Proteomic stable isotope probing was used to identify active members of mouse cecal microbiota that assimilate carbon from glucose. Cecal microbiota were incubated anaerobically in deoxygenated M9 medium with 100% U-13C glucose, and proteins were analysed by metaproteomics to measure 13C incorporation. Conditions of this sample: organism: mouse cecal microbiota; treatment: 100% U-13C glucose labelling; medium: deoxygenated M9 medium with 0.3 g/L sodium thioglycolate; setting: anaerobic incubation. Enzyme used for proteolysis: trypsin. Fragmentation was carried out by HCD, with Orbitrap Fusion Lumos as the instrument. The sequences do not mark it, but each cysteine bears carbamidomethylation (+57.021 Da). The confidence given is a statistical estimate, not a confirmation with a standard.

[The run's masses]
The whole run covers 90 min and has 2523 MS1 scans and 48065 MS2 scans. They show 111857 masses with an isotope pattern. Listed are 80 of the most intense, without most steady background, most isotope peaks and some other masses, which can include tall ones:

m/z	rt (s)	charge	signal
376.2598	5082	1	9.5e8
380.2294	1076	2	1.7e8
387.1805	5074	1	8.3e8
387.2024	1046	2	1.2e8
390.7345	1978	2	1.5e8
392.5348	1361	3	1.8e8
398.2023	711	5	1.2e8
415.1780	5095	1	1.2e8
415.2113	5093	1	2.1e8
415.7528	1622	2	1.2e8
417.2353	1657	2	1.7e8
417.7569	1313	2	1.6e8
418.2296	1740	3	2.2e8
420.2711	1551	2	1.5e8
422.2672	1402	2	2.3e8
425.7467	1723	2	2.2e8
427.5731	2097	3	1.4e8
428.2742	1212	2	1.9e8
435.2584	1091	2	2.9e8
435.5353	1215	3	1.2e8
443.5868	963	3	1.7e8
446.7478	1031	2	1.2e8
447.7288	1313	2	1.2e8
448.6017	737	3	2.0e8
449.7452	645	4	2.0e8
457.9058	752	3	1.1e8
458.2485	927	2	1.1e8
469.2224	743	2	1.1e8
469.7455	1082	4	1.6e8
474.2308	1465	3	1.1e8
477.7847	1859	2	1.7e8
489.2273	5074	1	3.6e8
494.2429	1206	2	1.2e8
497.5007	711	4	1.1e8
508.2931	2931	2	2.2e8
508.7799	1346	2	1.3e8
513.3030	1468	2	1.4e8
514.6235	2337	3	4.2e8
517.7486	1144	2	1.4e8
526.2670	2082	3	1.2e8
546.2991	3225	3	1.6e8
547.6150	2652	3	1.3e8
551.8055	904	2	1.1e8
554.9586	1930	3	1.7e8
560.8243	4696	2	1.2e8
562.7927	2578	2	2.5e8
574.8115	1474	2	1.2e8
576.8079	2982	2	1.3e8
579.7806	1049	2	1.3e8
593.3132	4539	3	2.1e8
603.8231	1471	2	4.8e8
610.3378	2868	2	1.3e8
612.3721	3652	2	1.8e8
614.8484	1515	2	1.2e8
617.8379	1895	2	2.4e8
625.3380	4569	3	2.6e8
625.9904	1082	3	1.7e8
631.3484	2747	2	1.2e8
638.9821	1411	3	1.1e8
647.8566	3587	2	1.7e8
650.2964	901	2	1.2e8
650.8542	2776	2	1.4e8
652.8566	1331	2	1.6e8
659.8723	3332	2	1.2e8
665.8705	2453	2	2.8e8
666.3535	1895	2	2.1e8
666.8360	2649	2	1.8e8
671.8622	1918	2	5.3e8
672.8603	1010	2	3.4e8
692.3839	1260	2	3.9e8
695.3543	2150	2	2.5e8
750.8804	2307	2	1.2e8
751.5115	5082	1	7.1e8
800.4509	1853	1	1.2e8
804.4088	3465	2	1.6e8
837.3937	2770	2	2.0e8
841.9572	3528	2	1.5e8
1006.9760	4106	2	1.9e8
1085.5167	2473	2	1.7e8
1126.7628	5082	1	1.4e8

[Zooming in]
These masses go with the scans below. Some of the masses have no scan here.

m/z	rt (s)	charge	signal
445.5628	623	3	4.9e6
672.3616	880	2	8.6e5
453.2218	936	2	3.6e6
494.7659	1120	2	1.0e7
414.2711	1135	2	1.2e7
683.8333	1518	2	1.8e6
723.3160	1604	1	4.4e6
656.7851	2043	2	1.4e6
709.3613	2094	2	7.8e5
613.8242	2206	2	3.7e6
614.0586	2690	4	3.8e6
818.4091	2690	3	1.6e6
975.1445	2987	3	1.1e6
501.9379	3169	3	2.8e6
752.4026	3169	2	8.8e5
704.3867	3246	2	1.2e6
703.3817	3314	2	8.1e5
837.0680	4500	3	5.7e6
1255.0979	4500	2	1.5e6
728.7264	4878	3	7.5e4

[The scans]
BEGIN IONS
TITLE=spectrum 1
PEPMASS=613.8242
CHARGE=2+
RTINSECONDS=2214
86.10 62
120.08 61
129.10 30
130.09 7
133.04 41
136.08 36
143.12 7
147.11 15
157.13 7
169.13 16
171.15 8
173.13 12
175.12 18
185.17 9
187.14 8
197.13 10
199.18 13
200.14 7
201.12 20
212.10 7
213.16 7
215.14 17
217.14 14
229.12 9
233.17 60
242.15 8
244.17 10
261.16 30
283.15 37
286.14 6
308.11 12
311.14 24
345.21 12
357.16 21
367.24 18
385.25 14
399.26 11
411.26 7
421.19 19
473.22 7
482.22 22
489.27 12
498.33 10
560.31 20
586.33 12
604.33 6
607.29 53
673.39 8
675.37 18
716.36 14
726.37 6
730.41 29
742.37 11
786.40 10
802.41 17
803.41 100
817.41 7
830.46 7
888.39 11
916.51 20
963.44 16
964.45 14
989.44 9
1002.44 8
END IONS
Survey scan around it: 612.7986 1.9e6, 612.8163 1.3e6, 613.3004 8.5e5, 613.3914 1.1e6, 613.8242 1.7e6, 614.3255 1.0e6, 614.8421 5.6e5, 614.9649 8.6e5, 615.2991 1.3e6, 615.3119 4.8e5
Labelled peaks: 86.10: imm. L/I, 120.08: imm. F, 129.10: y1-H2O, 130.09: y1-NH3, 136.08: imm. Y, 147.11: y1, 283.15: a2, 311.14: b2, 604.33: y5, 675.37: y6, 786.40: y7-NH3, 916.51: y8
Sequence: YFIQATDQLK [80%]; alternatively other [20%]

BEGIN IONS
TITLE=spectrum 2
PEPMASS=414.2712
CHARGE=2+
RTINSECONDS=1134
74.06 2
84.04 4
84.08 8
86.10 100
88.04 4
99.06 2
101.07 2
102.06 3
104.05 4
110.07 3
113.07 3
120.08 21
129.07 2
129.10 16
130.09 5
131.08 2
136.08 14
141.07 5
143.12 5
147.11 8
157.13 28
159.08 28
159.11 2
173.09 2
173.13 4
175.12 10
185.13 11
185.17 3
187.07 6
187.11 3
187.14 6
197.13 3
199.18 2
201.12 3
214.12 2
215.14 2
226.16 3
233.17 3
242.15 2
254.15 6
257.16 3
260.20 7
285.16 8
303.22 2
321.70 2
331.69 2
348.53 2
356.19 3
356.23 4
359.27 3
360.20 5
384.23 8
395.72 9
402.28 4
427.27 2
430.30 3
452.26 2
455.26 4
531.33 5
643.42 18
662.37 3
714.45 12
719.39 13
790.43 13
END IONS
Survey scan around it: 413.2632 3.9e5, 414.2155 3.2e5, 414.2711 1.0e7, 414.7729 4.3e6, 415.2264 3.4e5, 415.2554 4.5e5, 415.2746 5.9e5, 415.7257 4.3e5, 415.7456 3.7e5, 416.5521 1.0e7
Labelled peaks: 84.08: imm. K-NH3, 86.10: imm. L/I, 101.07: int AG-CO, 129.07: int AG, 129.10: y1-H2O, 130.09: y1-NH3, 147.11: y1, 157.13: a2, 185.13: b2, 214.12: int GGV, 242.15: b3, 260.20: y2, 285.16: int AGGV, 359.27: y3, 430.30: y4, 643.42: y7, 714.45: y8
Sequence: LAGGVAVLK [50%]; alternatively LAGGVAVIK [50%]

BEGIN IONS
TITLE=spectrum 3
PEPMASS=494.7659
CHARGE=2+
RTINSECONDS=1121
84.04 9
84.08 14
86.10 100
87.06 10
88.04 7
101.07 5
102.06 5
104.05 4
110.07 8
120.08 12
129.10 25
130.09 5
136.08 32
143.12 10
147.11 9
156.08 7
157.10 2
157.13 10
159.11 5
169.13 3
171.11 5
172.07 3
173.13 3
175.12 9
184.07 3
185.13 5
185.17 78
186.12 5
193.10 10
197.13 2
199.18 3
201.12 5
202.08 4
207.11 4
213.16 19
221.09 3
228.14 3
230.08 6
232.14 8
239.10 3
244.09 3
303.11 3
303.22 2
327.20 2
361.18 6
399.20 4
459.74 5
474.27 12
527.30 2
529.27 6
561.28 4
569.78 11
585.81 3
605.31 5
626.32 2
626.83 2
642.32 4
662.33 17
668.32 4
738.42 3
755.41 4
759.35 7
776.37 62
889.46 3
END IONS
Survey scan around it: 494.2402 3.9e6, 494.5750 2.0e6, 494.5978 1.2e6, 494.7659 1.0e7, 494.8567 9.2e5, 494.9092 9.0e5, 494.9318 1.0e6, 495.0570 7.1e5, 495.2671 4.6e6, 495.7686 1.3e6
Labelled peaks: 84.04: imm. E-H2O, 86.10: imm. L/I, 87.06: imm. N, 102.06: imm. E, 104.05: imm. M, 172.07: int NG, 175.12: y1, 185.17: a2, 213.16: b2, 228.14: int IN, 232.14: y2, 303.11: int NGM, 327.20: b3, 361.18: y3, 474.27: y4, 605.31: y5, 662.33: y6, 759.35: y7-NH3, 776.37: y7, 889.46: y8
Sequence: VINGMIEGR [99%]

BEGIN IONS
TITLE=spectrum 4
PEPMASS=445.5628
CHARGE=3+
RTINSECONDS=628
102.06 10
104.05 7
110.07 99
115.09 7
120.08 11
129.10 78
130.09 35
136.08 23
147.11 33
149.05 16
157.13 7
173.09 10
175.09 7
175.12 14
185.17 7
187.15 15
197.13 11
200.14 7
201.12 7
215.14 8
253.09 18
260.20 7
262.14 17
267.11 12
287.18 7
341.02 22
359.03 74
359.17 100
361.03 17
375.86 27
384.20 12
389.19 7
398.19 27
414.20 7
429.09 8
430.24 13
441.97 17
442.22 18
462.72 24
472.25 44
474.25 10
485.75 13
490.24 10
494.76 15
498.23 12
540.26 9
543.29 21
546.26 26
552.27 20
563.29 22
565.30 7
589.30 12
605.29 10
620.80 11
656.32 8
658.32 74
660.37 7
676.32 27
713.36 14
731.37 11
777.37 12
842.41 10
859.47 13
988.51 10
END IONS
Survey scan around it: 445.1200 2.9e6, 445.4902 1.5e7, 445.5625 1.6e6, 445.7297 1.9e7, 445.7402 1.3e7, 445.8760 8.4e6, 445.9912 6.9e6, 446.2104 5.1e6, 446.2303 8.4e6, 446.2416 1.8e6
Labelled peaks: no ion series assigned
Sequence: not identified

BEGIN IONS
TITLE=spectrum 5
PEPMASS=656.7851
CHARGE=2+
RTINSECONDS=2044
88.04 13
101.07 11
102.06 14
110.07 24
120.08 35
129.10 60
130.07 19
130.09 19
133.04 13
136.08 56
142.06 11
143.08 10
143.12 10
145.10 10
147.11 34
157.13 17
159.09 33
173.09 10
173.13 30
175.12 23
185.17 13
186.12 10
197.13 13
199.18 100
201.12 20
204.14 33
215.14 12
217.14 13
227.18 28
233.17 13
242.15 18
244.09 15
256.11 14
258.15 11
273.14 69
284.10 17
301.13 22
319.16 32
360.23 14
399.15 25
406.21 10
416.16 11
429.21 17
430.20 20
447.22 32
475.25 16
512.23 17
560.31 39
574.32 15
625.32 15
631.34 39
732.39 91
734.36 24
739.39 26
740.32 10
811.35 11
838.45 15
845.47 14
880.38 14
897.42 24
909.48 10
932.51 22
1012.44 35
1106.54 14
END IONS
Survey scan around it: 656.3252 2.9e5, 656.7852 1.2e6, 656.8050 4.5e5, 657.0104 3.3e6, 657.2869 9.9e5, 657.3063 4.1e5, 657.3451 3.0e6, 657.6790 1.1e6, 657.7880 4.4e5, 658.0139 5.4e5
Labelled peaks: 88.04: imm. D, 129.10: y1-H2O, 130.09: y1-NH3, 133.04: imm. C(cam), 136.08: imm. Y, 147.11: y1, 159.09: imm. W, 273.14: a2, 284.10: b2-NH3, 301.13: b2, 360.23: y3, 416.16: b3, 475.25: y4, 574.32: y5, 734.36: y6, 897.42: y7, 1012.44: y8
Sequence: NWDYCVDNVK [99%]
Probable co-eluting peptide: IITCHIGNGASITAIQDGK/3 at m/z 657.01, with 204.14: y2, 227.18: b2, 319.16: y3, 447.22: y4, 560.31: y5, 625.32: b5, 631.34: y6, 732.39: y7, 845.47: y8, 932.51: y9

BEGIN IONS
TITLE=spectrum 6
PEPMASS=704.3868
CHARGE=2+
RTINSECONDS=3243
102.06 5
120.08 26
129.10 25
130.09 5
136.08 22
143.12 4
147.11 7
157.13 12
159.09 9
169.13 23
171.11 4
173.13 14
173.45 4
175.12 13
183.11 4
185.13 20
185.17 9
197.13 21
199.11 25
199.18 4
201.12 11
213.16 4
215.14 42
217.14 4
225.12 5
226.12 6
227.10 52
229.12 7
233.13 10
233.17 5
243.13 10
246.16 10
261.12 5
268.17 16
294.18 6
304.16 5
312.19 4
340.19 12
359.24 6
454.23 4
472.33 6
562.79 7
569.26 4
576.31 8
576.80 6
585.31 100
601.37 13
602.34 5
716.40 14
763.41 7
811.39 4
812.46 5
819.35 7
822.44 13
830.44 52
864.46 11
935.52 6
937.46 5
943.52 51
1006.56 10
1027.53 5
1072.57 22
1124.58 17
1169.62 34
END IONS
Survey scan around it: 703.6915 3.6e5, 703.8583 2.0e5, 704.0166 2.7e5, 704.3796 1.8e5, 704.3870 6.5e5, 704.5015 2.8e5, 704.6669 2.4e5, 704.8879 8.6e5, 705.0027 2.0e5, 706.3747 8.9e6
Labelled peaks: 136.08: imm. Y, 157.13: a2, 175.12: y1, 185.13: b2, 562.79: y10²⁺, 763.41: y7, 864.46: y8, 1027.53: y9, 1124.58: y10
Sequence: IAVPYTGMIVSTR [90%]

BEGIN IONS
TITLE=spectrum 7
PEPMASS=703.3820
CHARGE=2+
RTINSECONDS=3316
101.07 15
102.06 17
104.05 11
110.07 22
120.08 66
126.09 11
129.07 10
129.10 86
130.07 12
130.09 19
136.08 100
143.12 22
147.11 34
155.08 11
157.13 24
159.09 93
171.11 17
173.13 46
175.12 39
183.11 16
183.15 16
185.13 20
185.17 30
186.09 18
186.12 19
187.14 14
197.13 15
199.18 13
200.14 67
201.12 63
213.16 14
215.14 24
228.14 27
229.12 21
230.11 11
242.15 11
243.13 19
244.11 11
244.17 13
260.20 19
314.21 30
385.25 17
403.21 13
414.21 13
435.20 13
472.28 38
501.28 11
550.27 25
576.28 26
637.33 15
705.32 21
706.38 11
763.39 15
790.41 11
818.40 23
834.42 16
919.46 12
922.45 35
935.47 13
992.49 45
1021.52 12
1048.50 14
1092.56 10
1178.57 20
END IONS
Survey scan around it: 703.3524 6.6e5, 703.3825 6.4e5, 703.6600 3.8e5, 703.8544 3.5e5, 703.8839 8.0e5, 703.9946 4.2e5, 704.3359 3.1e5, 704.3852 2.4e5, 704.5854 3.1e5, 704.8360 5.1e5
Labelled peaks: 102.06: imm. E, 129.10: y1-H2O, 130.09: y1-NH3, 136.08: imm. Y, 147.11: y1, 173.13: a2, 183.11: b2-H2O, 201.12: b2, 260.20: y2, 314.21: b3, 385.25: b4, 472.28: y4, 706.38: y6, 818.40: y7-NH3, 922.45: y8, 1021.52: y9, 1092.56: y10
Sequence: SLLAVSEAYPDLK [99%]
Probable co-eluting peptide: NLWGTANVFGNGR/2 at m/z 703.35, with 175.12: y1, 228.14: b2, 403.21: y4, 414.21: b3, 550.27: y5, 763.39: y7, 834.42: y8, 935.47: y9, 992.49: y10, 1178.57: y11

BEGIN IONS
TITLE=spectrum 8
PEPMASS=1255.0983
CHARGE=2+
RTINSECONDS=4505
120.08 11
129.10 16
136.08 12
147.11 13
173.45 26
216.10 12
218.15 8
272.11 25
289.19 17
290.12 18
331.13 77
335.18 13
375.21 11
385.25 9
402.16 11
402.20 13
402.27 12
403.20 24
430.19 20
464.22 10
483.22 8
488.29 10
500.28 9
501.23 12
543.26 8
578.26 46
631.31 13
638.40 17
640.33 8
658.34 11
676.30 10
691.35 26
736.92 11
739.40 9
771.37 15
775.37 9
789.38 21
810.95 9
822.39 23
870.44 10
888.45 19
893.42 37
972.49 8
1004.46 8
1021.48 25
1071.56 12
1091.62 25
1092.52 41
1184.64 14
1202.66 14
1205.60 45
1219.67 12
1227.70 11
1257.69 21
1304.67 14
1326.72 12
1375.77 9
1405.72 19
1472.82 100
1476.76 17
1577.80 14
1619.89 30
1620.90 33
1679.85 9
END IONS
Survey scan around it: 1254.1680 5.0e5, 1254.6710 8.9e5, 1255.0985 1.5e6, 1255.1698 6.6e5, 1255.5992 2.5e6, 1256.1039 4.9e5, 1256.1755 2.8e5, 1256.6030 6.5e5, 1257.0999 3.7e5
Labelled peaks: 129.10: y1-H2O, 147.11: y1, 216.10: b2, 331.13: b3, 335.18: y3, 385.25: int ATVL, 402.20: a4, 430.19: b4, 464.22: y4, 483.22: b5-H2O, 501.23: b5, 578.26: y5, 691.35: y6, 822.39: y7, 893.42: y8, 1004.46: y9-NH3, 1021.48: y9, 1092.52: y10, 1205.60: y11, 1304.67: y12, 1405.72: y13, 1476.76: y14, 1577.80: y15
Sequence: TNDVAGDGTTTATVLAQAMINEGMK [99%]

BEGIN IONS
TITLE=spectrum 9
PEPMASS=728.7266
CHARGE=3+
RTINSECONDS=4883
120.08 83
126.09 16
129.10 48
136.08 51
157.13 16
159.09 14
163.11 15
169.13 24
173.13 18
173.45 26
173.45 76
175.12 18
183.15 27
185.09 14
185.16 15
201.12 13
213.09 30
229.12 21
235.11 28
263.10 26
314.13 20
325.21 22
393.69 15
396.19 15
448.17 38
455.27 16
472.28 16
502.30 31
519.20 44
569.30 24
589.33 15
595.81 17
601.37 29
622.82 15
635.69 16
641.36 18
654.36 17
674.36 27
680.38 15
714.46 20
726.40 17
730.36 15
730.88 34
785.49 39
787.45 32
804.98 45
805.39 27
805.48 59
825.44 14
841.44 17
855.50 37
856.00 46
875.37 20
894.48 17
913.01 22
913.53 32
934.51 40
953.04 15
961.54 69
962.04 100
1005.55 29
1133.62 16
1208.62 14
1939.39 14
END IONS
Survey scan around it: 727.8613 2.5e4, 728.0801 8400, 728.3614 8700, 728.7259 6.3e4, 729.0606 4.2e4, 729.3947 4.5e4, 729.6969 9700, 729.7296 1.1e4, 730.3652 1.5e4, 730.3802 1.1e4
Labelled peaks: 120.08: imm. F, 175.12: y1, 235.11: a2, 263.10: b2, 314.13: int PDT, 502.30: y4, 601.37: y5, 641.36: y17³⁺, 714.46: y6, 785.49: y7, 804.98: y14²⁺, 805.48: y14²⁺+i, 855.50: y15²⁺, 856.00: y15²⁺+i, 913.01: y16²⁺, 953.04: y17-NH3²⁺, 961.54: y17²⁺, 962.04: y17²⁺+i
Sequence: FDPDTPVRETLQALVDIVR [99%]

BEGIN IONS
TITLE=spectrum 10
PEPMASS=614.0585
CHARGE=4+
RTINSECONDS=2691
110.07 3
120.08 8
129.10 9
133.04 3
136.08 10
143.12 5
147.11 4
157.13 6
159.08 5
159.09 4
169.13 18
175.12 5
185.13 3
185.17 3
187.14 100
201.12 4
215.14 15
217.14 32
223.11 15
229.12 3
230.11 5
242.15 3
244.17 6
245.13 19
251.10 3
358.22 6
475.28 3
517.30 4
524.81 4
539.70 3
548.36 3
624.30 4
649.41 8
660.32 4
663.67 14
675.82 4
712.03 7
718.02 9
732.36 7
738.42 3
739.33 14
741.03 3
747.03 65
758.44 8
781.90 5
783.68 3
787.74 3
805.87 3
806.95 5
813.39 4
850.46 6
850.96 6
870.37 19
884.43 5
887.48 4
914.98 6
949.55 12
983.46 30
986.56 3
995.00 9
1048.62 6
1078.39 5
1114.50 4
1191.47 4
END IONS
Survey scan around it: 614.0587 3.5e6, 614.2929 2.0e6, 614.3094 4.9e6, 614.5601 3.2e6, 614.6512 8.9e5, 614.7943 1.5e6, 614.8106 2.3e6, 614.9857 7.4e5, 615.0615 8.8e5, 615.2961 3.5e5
Labelled peaks: 110.07: imm. H, 120.08: imm. F, 133.04: imm. C(cam), 136.08: imm. Y, 157.13: int AL-CO, 175.12: y1, 185.13: int AL, 187.14: a2, 201.12: int IS, 215.14: b2, 223.11: int SY-CO, 251.10: int SY, 475.28: y8²⁺, 524.81: y9²⁺, 548.36: y4, 649.41: y5, 663.67: y17³⁺, 718.02: y18³⁺, 738.42: y13²⁺, 747.03: y19³⁺, 806.95: y14²⁺, 850.46: y15²⁺, 850.96: y15²⁺+i, 914.98: y16²⁺, 949.55: y8, 995.00: y17²⁺, 1048.62: y9
Sequence: TISYCESHDQALVGDKTIIFR [99%]

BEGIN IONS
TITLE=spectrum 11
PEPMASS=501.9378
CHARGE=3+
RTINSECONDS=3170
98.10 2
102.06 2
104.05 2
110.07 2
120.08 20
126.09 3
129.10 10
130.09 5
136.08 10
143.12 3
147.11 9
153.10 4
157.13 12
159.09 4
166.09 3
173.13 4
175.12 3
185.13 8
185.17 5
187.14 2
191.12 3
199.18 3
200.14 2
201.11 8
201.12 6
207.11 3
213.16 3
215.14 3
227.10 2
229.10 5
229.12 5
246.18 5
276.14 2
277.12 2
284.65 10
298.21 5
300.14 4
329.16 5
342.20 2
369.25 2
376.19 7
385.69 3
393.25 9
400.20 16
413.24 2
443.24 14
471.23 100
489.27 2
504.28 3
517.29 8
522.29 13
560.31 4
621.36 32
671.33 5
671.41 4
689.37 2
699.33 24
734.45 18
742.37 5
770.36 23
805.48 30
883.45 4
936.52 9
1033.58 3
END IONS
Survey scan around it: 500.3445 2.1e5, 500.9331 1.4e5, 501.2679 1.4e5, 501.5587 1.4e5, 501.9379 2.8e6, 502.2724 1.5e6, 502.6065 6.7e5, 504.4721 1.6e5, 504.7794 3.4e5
Labelled peaks: 102.06: imm. E, 104.05: imm. M, 120.08: imm. F, 129.10: y1-H2O, 130.09: y1-NH3, 147.11: y1, 157.13: int AI-CO, 185.13: int AI, 185.17: int IV-CO, 201.11: int PM-CO, 201.12: int VE-CO, 213.16: int IV, 229.10: int PM, 229.12: int VE, 246.18: y2, 276.14: b6-NH3²⁺, 277.12: int EF, 284.65: b6²⁺, 300.14: int APM, 329.16: b3, 342.20: int IVE, 376.19: int VEF, 385.69: b8²⁺, 393.25: y3, 400.20: b4, 413.24: int AIVE, 443.24: a5, 471.23: b5, 489.27: int IVEF, 504.28: y4-H2O, 517.29: y9²⁺, 522.29: y4, 621.36: y5, 671.33: a7, 699.33: b7, 734.45: y6, 742.37: a8, 770.36: b8, 805.48: y7, 883.45: b9, 936.52: y8, 1033.58: y9
Sequence: RGDAAPMAIVEFVK [99%]

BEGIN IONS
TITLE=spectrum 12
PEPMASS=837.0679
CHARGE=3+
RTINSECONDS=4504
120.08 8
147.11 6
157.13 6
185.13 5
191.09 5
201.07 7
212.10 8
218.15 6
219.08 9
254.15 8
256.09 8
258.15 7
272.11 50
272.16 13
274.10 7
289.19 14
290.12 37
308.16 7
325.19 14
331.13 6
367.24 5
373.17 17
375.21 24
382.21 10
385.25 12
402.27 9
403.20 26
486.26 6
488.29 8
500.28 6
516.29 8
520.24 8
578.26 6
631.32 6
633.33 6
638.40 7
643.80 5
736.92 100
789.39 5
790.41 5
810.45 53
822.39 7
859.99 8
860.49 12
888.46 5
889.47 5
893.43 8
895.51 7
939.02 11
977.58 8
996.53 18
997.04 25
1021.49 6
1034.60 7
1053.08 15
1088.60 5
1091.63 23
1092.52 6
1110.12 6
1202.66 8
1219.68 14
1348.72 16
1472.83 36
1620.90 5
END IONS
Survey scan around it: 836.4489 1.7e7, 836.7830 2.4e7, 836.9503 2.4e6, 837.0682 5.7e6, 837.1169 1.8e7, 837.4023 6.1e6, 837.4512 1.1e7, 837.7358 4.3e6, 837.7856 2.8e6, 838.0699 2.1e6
The same neutral mass as scan 8, in a different charge state and at about the same time. Recurring here: that scan's b3, y1, y5, y7, y8, y9 and y10.
Labelled peaks: 147.11: y1, 331.13: b3, 578.26: y5, 822.39: y7, 893.43: y8, 1021.49: y9, 1092.52: y10
Sequence: TNDVAGDGTTTATVLAQAMINEGMK [90%]
Probable co-eluting peptide: MSALLDSAVFPGVQGGPLEHVIAAK/3 at m/z 836.45, with 218.15: y2, 219.08: b2, 289.19: y3, 290.12: b3, 402.27: y4, 403.20: b4, 516.29: b5, 631.32: b6, 638.40: y6, 789.39: b8, 888.46: b9, 977.58: y9, 1034.60: y10, 1091.63: y11, 1219.68: y12, 1472.83: y15

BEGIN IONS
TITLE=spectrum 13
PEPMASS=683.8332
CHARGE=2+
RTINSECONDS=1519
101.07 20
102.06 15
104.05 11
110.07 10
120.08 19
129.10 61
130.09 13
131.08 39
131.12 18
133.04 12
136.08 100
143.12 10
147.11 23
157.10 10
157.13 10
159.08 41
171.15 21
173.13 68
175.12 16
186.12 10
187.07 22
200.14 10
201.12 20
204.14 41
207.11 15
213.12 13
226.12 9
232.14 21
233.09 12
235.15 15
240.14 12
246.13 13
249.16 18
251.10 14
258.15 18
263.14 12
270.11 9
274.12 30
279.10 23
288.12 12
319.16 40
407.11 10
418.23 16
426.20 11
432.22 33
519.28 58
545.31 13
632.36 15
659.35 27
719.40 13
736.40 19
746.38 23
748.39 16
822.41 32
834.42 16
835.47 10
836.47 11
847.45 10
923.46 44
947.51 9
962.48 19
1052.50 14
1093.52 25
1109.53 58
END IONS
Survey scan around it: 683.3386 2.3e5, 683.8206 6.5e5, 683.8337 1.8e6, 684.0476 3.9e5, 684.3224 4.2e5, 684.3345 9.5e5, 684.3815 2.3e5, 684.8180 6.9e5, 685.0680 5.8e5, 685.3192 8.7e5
Labelled peaks: 102.06: imm. E, 131.08: a2, 136.08: imm. Y, 159.08: b2, 175.12: y1, 232.14: y2, 240.14: b3-H2O, 258.15: b3, 270.11: int GET-H2O, 288.12: int GET, 426.20: b5-H2O, 432.22: y4, 545.31: y5, 659.35: y6, 822.41: y7, 923.46: y8, 1052.50: y9, 1109.53: y10
Sequence: SAVGETYNIAEGR [99%]
Probable co-eluting peptide: ICMDVNGTTEVK/2 at m/z 683.82, with 147.11: y1, 274.12: b2, 748.39: y7, 847.45: y8, 962.48: y9, 1093.52: y10

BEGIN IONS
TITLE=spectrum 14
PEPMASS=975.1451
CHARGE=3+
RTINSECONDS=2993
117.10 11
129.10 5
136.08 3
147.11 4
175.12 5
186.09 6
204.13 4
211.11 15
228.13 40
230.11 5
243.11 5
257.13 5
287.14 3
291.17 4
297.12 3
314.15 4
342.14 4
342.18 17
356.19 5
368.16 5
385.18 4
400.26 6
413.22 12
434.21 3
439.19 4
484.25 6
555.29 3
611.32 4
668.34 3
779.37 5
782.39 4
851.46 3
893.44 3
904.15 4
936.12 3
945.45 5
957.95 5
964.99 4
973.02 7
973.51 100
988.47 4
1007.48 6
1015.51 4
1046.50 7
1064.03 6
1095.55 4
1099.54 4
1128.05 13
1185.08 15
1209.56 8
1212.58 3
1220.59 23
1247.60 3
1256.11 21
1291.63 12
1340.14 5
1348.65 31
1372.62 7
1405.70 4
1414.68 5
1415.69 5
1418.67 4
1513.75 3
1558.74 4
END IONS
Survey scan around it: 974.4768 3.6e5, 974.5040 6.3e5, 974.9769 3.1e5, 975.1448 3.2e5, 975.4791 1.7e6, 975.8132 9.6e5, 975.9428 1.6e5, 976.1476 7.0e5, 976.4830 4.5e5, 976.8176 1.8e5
Labelled peaks: 136.08: imm. Y, 175.12: y1, 186.09: int NA, 211.11: b2-NH3, 228.13: b2, 243.11: int QN, 257.13: int NAA, 287.14: int NTA, 314.15: int QNA, 342.18: b3, 356.19: int NGAL, 385.18: int QNAA, 413.22: b4, 484.25: b5, 555.29: b6, 668.34: y6, 779.37: y13²⁺, 782.39: y7, 945.45: y8, 957.95: y16²⁺, 1007.48: y17²⁺, 1046.50: y9, 1064.03: y18²⁺, 1099.54: y19²⁺, 1128.05: y20²⁺, 1185.08: y21²⁺, 1209.56: y10, 1220.59: y22²⁺, 1247.60: y23-NH3²⁺, 1256.11: y23²⁺, 1291.63: y24²⁺, 1340.14: y25-NH3²⁺, 1348.65: y25²⁺, 1372.62: y11, 1405.70: b15-H2O
Sequence: VQNAAANGALVEIDGKYYTYNTAYASR [99%]

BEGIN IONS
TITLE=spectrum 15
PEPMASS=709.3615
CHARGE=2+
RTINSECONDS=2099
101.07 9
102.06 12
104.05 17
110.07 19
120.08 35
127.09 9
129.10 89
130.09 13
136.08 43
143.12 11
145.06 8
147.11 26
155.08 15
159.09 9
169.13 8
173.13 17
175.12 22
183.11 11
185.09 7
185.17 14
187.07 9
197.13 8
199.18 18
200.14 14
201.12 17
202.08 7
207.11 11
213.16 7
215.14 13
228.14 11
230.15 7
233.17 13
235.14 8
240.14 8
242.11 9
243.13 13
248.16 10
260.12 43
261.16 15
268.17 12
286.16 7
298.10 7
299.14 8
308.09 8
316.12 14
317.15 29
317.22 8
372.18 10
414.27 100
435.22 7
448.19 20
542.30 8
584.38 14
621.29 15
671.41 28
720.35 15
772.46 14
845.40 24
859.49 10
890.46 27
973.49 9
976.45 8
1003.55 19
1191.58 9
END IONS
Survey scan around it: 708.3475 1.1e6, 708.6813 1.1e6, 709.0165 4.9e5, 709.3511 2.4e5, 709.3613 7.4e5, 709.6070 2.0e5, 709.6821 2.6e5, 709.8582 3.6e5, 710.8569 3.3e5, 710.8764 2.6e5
Labelled peaks: 102.06: a1, 129.10: y1-H2O, 130.09: y1-NH3, 147.11: y1, 187.07: b2, 298.10: b3-H2O, 316.12: b3, 435.22: y5, 621.29: y7, 720.35: y8, 890.46: y10, 1003.55: y11
Sequence: EGEVLGIVGESGSGK [99%]

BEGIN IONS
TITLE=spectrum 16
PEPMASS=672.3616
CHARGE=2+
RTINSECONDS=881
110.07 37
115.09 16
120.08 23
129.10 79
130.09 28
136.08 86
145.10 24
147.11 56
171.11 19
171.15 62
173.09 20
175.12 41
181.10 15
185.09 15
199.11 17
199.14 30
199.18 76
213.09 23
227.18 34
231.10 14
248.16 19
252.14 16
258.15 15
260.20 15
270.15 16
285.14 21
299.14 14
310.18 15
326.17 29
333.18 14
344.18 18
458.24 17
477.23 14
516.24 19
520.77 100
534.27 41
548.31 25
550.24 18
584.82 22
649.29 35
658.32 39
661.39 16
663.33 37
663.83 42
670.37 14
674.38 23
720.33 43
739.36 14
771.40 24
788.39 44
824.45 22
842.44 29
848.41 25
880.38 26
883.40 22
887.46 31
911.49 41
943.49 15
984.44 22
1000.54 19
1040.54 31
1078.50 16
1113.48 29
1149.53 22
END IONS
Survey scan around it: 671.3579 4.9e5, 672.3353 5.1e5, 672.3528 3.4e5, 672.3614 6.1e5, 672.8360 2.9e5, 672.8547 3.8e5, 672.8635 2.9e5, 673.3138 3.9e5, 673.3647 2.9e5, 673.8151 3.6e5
Labelled peaks: 129.10: y1-H2O, 130.09: y1-NH3, 136.08: imm. Y, 145.10: a2, 147.11: y1, 173.09: b2, 258.15: y2-H2O, 299.14: b4-H2O, 333.18: y3, 548.31: y5, 584.82: y11²⁺, 661.39: y6, 824.45: y7, 911.49: y8
Sequence: ATSGLSYISKGEK selected as M+3 [99%]

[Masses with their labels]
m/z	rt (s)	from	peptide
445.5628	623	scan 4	no label
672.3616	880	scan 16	ATSGLSYISKGEK selected as M+3
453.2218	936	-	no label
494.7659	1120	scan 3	VINGMIEGR
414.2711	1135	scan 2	LAGGVAVLK (I or L uncertain)
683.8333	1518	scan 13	SAVGETYNIAEGR
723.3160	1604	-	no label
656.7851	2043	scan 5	NWDYCVDNVK
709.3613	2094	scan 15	EGEVLGIVGESGSGK
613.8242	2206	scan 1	YFIQATDQLK (uncertain)
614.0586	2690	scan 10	TISYCESHDQALVGDKTIIFR
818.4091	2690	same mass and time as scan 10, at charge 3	TISYCESHDQALVGDKTIIFR
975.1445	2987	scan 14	VQNAAANGALVEIDGKYYTYNTAYASR
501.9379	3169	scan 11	RGDAAPMAIVEFVK
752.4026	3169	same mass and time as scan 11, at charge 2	RGDAAPMAIVEFVK
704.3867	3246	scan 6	IAVPYTGMIVSTR
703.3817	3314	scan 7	SLLAVSEAYPDLK
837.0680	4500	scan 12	TNDVAGDGTTTATVLAQAMINEGMK
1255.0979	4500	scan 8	TNDVAGDGTTTATVLAQAMINEGMK
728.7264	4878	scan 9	FDPDTPVRETLQALVDIVR